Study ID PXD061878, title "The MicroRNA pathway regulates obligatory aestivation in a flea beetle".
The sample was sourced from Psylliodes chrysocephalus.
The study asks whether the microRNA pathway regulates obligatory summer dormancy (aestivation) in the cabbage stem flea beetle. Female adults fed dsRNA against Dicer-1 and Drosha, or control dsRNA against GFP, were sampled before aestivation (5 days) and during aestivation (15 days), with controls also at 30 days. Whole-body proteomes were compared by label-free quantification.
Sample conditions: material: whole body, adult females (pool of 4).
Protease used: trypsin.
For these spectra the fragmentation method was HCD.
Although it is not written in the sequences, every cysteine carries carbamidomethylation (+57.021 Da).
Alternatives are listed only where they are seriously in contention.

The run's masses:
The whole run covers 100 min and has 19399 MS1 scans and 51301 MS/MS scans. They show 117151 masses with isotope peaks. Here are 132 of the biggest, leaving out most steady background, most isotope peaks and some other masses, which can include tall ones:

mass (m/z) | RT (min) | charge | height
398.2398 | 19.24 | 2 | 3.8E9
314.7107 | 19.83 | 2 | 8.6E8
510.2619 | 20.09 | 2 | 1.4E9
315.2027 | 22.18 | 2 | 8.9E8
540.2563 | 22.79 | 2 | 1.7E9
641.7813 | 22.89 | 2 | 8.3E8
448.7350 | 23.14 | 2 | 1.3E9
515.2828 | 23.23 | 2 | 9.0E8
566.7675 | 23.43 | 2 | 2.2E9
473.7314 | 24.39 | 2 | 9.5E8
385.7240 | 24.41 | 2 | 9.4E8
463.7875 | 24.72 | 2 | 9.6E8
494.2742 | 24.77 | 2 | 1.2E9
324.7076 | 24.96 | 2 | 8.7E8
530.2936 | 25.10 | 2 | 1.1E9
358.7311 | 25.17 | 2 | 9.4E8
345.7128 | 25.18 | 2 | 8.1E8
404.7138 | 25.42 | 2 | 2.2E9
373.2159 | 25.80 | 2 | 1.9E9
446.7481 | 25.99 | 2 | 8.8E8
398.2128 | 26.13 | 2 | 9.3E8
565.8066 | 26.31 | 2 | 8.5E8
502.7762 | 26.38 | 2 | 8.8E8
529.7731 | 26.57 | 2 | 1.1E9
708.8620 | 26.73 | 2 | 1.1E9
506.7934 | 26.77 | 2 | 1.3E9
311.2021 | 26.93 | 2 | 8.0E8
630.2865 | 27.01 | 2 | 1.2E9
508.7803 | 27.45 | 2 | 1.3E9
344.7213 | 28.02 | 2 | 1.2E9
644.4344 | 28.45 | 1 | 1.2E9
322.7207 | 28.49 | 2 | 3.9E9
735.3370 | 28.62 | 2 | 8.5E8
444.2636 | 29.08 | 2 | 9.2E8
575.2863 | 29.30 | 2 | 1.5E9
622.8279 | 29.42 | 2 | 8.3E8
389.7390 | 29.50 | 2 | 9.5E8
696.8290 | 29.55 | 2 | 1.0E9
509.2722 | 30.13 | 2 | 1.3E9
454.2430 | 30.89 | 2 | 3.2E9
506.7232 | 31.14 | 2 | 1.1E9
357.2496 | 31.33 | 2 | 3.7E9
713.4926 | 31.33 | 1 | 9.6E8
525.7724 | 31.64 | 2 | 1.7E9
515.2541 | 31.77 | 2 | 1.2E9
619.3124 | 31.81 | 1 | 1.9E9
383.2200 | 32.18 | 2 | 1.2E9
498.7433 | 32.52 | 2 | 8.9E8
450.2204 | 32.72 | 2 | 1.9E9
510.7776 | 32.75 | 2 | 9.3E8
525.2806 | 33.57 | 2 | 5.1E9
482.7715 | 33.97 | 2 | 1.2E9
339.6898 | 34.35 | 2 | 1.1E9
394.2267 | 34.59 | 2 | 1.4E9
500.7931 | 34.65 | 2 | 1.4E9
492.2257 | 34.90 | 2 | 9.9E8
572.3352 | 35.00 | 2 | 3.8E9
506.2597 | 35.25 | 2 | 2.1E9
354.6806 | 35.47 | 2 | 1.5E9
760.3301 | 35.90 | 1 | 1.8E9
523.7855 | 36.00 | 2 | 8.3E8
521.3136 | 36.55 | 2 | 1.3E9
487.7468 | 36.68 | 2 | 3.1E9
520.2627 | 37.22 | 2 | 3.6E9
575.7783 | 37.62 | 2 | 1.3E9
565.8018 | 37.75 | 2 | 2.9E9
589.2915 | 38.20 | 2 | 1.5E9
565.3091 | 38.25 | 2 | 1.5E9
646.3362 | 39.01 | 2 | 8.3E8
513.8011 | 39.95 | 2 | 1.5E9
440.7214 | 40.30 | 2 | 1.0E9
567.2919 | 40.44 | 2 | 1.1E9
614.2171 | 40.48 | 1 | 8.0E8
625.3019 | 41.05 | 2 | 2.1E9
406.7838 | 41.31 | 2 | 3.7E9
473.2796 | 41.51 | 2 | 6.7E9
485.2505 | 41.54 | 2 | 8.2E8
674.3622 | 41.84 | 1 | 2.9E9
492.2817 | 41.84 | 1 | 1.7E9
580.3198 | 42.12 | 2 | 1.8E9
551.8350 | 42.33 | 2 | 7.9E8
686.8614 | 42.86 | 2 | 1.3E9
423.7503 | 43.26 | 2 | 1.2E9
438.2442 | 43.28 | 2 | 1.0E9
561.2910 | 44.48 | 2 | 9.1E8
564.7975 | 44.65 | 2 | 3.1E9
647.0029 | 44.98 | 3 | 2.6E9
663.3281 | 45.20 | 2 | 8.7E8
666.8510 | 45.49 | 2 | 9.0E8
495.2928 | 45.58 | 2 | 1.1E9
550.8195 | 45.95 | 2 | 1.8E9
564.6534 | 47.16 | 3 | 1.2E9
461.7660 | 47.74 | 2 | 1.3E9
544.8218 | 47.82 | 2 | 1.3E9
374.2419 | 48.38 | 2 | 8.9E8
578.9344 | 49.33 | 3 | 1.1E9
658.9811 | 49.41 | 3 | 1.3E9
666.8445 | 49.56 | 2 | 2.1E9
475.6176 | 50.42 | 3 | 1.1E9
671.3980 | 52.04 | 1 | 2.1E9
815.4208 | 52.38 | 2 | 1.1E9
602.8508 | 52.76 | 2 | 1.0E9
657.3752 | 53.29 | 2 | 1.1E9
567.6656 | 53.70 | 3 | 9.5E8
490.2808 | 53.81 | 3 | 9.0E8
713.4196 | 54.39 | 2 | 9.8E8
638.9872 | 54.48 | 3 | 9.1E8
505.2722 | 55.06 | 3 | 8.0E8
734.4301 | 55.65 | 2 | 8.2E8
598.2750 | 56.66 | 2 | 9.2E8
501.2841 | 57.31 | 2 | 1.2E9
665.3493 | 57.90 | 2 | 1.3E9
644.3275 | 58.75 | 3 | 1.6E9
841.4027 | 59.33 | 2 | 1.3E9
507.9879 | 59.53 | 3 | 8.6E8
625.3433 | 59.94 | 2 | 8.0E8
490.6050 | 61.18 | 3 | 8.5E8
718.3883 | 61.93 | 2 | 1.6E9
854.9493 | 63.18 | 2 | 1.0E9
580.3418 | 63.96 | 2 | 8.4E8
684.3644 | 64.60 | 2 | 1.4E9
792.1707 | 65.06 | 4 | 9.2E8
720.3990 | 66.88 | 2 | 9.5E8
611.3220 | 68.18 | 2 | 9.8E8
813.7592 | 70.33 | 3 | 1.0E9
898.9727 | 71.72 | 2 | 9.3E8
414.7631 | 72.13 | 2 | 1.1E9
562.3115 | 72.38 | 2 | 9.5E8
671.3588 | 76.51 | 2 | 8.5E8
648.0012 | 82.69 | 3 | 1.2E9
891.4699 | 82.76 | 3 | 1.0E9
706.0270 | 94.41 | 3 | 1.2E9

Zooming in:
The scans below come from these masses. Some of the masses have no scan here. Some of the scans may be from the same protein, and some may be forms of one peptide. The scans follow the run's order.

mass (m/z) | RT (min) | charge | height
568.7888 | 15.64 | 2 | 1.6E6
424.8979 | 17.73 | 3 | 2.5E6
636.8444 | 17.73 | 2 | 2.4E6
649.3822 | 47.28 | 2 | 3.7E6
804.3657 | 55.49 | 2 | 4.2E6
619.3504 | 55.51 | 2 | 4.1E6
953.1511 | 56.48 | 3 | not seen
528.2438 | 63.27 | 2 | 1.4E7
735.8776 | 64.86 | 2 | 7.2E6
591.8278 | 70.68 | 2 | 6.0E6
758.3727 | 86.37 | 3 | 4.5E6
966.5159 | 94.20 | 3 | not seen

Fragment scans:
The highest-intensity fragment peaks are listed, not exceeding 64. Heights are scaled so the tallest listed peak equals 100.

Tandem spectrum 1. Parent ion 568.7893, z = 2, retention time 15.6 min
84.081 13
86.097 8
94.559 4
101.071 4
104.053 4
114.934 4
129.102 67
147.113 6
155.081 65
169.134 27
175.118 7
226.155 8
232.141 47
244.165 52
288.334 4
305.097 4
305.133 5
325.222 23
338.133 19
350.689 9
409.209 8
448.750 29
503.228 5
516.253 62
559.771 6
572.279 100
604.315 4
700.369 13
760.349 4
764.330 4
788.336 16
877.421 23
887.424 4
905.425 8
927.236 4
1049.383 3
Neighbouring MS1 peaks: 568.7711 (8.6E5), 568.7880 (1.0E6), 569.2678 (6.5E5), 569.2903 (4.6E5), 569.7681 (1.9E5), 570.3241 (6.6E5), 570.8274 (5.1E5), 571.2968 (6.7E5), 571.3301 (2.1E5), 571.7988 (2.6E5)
Fragment ions: y1 +R (175.118), y2 +G (232.141), y5 +PQD (572.279), y6 +K (700.369), y6 2+ (350.689), y8 2+ +PV (448.750), b3 +[-17.0265]-QEP (338.133), b8 (905.425), b8-H2O (887.424), int PVK (325.222), K-NH3 immonium (84.081), Q immonium (101.071)
Peptide call: [-17.0265]-QEPVKPQDGR, probability 85% / something else, probability 15%

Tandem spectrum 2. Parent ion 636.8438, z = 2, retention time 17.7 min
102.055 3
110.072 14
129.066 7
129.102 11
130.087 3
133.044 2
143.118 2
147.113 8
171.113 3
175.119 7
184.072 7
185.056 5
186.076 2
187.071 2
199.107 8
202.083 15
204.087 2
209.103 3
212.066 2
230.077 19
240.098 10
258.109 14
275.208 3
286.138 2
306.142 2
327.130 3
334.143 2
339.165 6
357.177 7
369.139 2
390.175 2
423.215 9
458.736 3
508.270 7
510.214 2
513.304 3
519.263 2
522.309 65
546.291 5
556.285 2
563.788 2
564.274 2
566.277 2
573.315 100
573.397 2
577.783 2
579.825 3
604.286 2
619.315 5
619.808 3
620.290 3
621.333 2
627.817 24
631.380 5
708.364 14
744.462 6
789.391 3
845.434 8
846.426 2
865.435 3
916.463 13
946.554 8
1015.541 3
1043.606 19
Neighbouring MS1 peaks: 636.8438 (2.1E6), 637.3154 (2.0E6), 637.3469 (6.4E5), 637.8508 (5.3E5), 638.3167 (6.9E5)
Fragment ions: y1 +K (147.113), y2 +K (275.208), y5 +NEL (631.380), y6 +I (744.462), y8 +TT (946.554), y9 +P (1043.606), y9 2+ (522.309), y10 2+ +D (579.825), b2 +ND (230.077), b3 +P (327.130), b10 2+ (563.788), y1-H2O (129.102), y1-NH3 (130.087), y9-H2O 2+ (513.304), b2-H2O (212.066), a2 (202.083), E immonium (102.055)
Peptide call: NDPTTINELKK, probability 95%
Another precursor seems to contribute: EQVAHSAFVER (2+), giving y1 (175.119), b2 (258.109), b3 (357.177), y5 (621.333), y6 (708.364), y8 (916.463)

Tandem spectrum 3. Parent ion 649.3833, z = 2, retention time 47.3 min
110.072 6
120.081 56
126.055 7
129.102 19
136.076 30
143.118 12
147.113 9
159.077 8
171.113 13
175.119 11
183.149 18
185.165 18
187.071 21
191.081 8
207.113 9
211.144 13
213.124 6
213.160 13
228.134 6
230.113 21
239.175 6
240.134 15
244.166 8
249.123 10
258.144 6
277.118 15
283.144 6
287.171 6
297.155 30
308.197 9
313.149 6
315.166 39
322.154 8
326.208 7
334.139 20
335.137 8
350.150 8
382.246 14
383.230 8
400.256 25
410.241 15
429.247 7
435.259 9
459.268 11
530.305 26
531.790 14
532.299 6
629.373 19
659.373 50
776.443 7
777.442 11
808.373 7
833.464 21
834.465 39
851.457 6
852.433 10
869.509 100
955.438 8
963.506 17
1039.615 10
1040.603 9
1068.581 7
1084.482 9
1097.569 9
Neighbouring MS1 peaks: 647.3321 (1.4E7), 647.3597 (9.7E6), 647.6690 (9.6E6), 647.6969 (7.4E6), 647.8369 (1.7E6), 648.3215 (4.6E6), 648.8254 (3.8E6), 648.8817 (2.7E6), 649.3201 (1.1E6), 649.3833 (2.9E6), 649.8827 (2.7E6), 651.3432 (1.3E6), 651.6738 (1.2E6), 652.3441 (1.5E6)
Fragment ions: y1 +K (147.113), y6 (659.373), y8 +PL (869.509), y8 2+ (435.259), y10 +GL (1039.615), b3 +GSI (258.144), b4 +G (315.166), y1-H2O (129.102), b3-H2O (240.134), b4-H2O (297.155), b5-H2O (410.241), a4 (287.171), int PLP (308.197), int PNT (313.149)
Peptide call: GSIGLPLPNTTVK isolated at M+1, probability 80% / something else, probability 20%

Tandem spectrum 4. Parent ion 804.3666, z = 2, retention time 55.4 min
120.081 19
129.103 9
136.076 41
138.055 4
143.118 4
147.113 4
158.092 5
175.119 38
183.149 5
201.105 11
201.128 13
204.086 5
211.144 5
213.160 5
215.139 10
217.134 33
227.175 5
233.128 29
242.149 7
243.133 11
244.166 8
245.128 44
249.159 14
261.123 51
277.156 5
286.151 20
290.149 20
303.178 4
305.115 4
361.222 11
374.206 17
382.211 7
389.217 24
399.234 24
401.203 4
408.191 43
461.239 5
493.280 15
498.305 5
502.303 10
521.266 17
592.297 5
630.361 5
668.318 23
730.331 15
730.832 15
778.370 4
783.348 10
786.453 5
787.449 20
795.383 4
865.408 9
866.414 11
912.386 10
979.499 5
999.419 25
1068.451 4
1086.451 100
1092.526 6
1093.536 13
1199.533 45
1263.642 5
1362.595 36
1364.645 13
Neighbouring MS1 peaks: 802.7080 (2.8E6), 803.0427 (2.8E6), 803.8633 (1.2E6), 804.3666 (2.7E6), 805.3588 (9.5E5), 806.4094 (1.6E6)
Fragment ions: y1 +R (175.119), y3 +SV (361.222), y5 +FC (668.318), y6 +D (783.348), y7 +E (912.386), y8 +S (999.419), y9 +S (1086.451), y10 +I (1199.533), y11 +Y (1362.595), y12 2+ +P (730.331), b2 +FP (245.128), b3 +Y (408.191), y1-NH3 (158.092), a2 (217.134), int PY-CO (233.128), int YI-CO (249.159), int PY (261.123), int YI (277.156), int PYI (374.206), int PYIS (461.239), F immonium (120.081), Y immonium (136.076), y12 2+ M+1 (730.832)
Peptide call: FPYISSEDFCSVR isolated at M+1, probability 99%

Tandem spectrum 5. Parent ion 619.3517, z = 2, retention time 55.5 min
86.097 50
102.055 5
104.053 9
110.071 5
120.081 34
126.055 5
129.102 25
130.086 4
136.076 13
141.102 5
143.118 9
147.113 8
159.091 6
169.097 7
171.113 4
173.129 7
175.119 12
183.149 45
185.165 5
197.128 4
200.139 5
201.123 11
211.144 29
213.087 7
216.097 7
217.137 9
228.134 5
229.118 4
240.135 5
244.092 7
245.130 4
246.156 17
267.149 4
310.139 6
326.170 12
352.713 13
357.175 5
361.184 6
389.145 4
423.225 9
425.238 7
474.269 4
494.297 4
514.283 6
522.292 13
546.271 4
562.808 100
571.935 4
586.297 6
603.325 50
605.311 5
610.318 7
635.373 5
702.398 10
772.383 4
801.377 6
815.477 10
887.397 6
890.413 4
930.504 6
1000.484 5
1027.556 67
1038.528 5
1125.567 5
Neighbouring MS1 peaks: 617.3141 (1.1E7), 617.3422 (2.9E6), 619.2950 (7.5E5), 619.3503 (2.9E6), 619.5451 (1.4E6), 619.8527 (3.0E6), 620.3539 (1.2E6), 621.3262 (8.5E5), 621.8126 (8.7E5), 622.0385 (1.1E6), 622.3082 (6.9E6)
Fragment ions: y1 +R (175.119), y5 (603.325), y6 +V (702.398), y7 +L (815.477), y8 +D (930.504), y9 +P (1027.556), y9 2+ (514.283), y10 2+ +P (562.808), b2 +LP (211.144), b4 +PD (423.225), b6 +LV (635.373), y5-NH3 (586.297), a2 (183.149), int VP (197.128), int DL-CO (201.123), int PD (213.087), int DL (229.118), int PPD (310.139), int PDL (326.170), int PDLV (425.238), int PPDLV (522.292), L/I immonium (86.097), F immonium (120.081)
Peptide call: LPPDLVPPSFR, probability 99%

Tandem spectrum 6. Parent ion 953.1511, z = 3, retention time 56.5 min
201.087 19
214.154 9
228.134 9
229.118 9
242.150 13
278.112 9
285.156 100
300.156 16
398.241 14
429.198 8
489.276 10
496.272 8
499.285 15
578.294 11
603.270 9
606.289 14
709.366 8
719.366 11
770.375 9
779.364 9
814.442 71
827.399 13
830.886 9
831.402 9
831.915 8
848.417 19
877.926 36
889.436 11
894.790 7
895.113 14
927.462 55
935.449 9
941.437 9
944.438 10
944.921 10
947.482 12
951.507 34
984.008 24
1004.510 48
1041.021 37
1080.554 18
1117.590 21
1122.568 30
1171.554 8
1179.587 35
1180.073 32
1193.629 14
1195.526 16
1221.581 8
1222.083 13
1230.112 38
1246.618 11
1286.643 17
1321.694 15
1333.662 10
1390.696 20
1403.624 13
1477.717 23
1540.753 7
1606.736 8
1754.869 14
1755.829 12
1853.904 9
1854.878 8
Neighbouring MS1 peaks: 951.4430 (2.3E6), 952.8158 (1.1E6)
Fragment ions: y4 (489.276), y7 +PEV (814.442), y8 +H (951.507), y9 +E (1080.554), y10 +L (1193.629), y11 +Q (1321.694), y13 2+ +SM (770.375), y14 2+ +N (827.399), y15 +T (1754.869), y15 2+ (877.926), y16 +V (1853.904), y16 2+ (927.462), y17 2+ +I (984.008), y18 2+ +N (1041.021), y19 2+ +Y (1122.568), y20 2+ +N (1179.587), y21 2+ +T (1230.112), y22 2+ +L (1286.643), b3 +GVQ (285.156), b4 +L (398.241), b5 +T (499.285), y21-NH3 2+ (1221.581), int QL-CO (214.154), int VQ (228.134), int EV (229.118), int QL (242.150), int NY (278.112), y21-NH3 2+ M+1 (1222.083)
Peptide call: GVQLTNYNIVTNSMQLEHPEVQVSR isolated at M+1, probability 99%

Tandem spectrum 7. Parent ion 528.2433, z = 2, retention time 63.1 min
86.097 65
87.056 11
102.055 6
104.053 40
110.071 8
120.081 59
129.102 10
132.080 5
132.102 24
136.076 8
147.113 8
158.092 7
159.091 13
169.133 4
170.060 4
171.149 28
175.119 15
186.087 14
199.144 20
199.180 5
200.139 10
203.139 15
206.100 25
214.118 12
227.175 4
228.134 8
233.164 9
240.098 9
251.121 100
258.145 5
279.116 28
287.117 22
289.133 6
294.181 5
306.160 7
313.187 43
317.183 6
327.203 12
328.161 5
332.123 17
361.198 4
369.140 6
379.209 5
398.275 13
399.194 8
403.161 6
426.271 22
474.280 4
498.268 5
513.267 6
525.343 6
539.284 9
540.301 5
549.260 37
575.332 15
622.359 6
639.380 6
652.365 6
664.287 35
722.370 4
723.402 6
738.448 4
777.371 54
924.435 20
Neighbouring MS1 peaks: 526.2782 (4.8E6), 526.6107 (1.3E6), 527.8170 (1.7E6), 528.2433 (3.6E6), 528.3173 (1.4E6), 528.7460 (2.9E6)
Fragment ions: y1 +R (175.119), y2 +M (306.160), y4 +GW (549.260), y5 +D (664.287), y6 +L (777.371), y7 +F (924.435), b2 +MF (279.116), y1-NH3 (158.092), y2-NH3 (289.133), a2 (251.121), L/I immonium (86.097), M immonium (104.053), F immonium (120.081), W immonium (159.091)
Peptide call: MFLDGWMR, probability 99%

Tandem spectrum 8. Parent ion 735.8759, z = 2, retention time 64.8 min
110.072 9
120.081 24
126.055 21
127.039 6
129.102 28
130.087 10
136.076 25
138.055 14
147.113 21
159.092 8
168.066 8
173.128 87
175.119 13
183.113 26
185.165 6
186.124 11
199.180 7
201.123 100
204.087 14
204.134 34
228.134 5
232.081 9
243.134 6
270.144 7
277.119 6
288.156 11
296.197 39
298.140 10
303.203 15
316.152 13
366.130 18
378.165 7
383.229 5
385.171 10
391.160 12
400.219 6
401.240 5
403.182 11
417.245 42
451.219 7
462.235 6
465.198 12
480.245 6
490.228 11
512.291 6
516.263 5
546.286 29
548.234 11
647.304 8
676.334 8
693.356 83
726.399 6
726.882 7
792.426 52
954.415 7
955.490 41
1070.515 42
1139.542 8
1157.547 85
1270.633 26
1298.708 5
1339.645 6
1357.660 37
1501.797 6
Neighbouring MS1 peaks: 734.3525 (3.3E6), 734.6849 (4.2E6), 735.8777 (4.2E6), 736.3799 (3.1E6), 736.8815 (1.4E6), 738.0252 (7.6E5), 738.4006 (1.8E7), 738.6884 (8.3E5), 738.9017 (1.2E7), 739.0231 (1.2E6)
Fragment ions: y1 +K (147.113), y2 +G (204.134), y3 +V (303.203), y4 +N (417.245), y5 +E (546.286), y6 +F (693.356), y7 +V (792.426), y8 +Y (955.490), y9 +D (1070.515), y10 +S (1157.547), y11 +L (1270.633), y12 +S (1357.660), b2 +IS (201.123), b4 +LS (401.240), b5 +D (516.263), y1-H2O (129.102), y1-NH3 (130.087), y2-H2O (186.124), y4-NH3 (400.219), y6-NH3 (676.334), y10-H2O (1139.542), y12-H2O (1339.645), b2-H2O (183.113), b3-H2O (296.197), b4-H2O (383.229), a2 (173.128), int SLS-H2O (270.144), int FE (277.119), int SLS (288.156), int LSD-H2O (298.140), int LSD (316.152), int SDY (366.130), int DYV (378.165), int FEN (391.160), int SLSD (403.182), int SDYV (465.198), int VFEN (490.228), F immonium (120.081), Y immonium (136.076)
Peptide call: ISLSDYVFENVGK, probability 99%

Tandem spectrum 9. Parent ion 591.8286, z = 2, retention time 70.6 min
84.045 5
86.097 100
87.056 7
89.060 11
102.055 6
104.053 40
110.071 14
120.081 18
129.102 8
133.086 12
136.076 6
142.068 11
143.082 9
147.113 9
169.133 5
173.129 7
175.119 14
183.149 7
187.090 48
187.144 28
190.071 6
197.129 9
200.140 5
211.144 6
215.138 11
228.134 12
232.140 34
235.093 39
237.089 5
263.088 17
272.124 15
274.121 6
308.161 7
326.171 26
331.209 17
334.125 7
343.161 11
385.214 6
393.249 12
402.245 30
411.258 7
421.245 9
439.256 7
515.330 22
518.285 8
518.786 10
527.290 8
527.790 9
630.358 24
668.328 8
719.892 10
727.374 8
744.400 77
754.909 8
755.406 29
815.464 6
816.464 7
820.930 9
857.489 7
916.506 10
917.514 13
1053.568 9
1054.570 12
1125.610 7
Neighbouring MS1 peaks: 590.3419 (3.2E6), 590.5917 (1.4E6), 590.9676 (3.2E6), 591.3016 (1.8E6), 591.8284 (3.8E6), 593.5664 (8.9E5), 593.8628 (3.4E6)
Fragment ions: y1 +R (175.119), y2 +G (232.140), y3 +V (331.209), y4 +A (402.245), y5 +L (515.330), y6 +D (630.358), y7 +N (744.400), y8 +I (857.489), b3 +[-17.0265]-QIT (326.171), b4 +I (439.256), b6 +ND (668.328), y7-NH3 (727.374), b3-H2O (308.161), b4-H2O (421.245), a1 (84.045), a2 (197.129), a4 (411.258), int IT-CO (187.144), int IN-CO (200.140), int IT (215.138), int IN (228.134), int IND (343.161), L/I immonium (86.097), N immonium (87.056)
Peptide call: [-17.0265]-QITINDLAVGR, probability 99%

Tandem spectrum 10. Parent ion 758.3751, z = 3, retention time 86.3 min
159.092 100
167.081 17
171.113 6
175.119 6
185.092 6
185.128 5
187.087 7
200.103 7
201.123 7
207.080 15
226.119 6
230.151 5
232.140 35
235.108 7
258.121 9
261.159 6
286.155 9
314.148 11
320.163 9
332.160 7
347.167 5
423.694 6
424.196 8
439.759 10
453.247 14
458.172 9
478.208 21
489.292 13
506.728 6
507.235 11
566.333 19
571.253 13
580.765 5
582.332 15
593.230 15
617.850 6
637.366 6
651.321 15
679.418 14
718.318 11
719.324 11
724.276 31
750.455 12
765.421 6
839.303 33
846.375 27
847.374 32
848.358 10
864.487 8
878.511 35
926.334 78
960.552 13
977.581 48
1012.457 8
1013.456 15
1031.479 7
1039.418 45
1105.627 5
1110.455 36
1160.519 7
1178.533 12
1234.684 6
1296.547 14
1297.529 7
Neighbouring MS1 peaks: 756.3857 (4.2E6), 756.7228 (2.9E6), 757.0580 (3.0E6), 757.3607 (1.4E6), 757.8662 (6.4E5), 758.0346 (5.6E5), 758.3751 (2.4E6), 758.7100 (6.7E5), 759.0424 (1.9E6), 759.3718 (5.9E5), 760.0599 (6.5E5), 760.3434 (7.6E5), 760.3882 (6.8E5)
Fragment ions: y1 +R (175.119), y2 +G (232.140), y3 +D (347.167), y4 +M (478.208), y5 +D (593.230), y6 +M (724.276), y7 +D (839.303), y8 +S (926.334), y9 +L (1039.418), y10 +A (1110.455), y11 +W (1296.547), b4 (453.247), b5 +I (566.333), b6 +L (679.418), b7 +A (750.455), b8 +Q (878.511), b9 +V (977.581), b11 +WA (1234.684), b9-NH3 (960.552), int LA (185.128), int AQ (200.103), int LS (201.123), int PQ (226.119), int VW (286.155), int PQNILA (637.366), W immonium (159.092)
Peptide call: LPQNILAQVWALSDMDMDGR, probability 99%

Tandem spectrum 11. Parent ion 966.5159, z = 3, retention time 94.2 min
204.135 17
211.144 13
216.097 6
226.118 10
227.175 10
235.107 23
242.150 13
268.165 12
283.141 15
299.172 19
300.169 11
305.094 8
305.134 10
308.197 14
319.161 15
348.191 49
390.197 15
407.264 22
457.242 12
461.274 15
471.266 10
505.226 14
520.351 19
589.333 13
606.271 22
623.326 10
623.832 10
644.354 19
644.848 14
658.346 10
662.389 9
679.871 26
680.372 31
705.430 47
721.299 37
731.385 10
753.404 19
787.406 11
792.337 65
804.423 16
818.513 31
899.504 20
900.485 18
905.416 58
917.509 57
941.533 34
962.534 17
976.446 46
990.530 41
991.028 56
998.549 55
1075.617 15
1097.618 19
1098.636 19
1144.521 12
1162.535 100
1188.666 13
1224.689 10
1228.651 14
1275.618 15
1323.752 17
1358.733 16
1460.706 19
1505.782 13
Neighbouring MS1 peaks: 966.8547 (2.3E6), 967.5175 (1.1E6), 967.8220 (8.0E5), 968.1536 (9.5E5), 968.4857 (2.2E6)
Fragment ions: y2 +GK (204.135), y3 +D (319.161), y4 +A (390.197), y5 +D (505.226), y6 +T (606.271), y7 +D (721.299), y8 +A (792.337), y9 +L (905.416), y10 +A (976.446), y11 +W (1162.535), y12 +I (1275.618), y14 +GQ (1460.706), y15 2+ +L (787.406), y19 2+ (990.530), b2 +SF (235.107), b3 +L (348.191), b4 +L (461.274), b5 +Q (589.333), b7 +SQ (804.423), b8 +L (917.509), b11 +PPL (1224.689), b12 +V (1323.752), y11-H2O (1144.521), b6-H2O (658.346), b8-H2O (899.504), b8-NH3 (900.485), int LP (211.144), int QS (216.097), int LL (227.175), int LQ (242.150), int LGQ (299.172), int IW (300.169), int LPP (308.197), int PPLV (407.264), int LQSQ (457.242), int PPLVL (520.351), y19 2+ M+1 (991.028)
Peptide call: SFLLQSQLPPLVLGQIWALADTDADGK isolated at M+1, probability 95% / SFLLQSQLPPLVLGQ[+0.9840]IWALADTDADGK, probability 5%
Either deamidation, or the instrument picked a heavier isotope.

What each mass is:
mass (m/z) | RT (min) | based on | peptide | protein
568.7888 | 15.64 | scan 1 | [-17.0265]-QEPVKPQDGR | Ras-like GTP-binding protein Rho1 (A0A9P0CNA3)
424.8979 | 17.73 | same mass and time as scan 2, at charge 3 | NDPTTINELKK | Ras-like GTP-binding protein Rho1 (A0A9P0CNA3)
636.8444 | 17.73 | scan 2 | NDPTTINELKK | Ras-like GTP-binding protein Rho1 (A0A9P0CNA3)
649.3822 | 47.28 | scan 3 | GSIGLPLPNTTVK isolated at M+1 (uncertain) | 4-coumarate--CoA ligase (A0A9P0GCQ5), if the peptide is right
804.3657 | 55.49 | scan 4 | FPYISSEDFCSVR isolated at M+1 | 4-coumarate--CoA ligase (A0A9P0GCQ5)
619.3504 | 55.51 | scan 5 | LPPDLVPPSFR | Intersectin-1 (A0A9P0GKQ5)
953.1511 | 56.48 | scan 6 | GVQLTNYNIVTNSMQLEHPEVQVSR isolated at M+1 | 4-coumarate--CoA ligase (A0A9P0GCQ5)
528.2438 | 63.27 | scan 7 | MFLDGWMR | 4-coumarate--CoA ligase (A0A9P0GCQ5)
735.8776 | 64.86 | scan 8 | ISLSDYVFENVGK | 4-coumarate--CoA ligase (A0A9P0GCQ5)
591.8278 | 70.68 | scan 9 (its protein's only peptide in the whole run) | [-17.0265]-QITINDLAVGR | thioredoxin-dependent peroxiredoxin (A0A9P0CVJ1) (rests on one peptide)
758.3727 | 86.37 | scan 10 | LPQNILAQVWALSDMDMDGR | Intersectin-1 (A0A9P0GKQ5)
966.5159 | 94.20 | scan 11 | SFLLQSQLPPLVLGQIWALADTDADGK isolated at M+1 | Intersectin-1 (A0A9P0GKQ5)

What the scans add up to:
- Scans 1 and 2: 2 peptides of Ras-like GTP-binding protein Rho1 (PSYICH_LOCUS2290, A0A9P0CNA3). These scans cover residues 138-148 and 151-160 of its 207 residues.
- Scans 4, 6, 7 and 8: 4 peptides of 4-coumarate--CoA ligase (PSYICH_LOCUS8613, A0A9P0GCQ5). These scans cover residues 49-61, 229-253, 325-337 and 445-452 of its 575 residues. Scan 3 may belong here too.
- Scans 5, 10 and 11: 3 peptides of Intersectin-1 (PSYICH_LOCUS11830, A0A9P0GKQ5). These scans cover residues 43-69, 381-400 and 426-436 of its 1717 residues.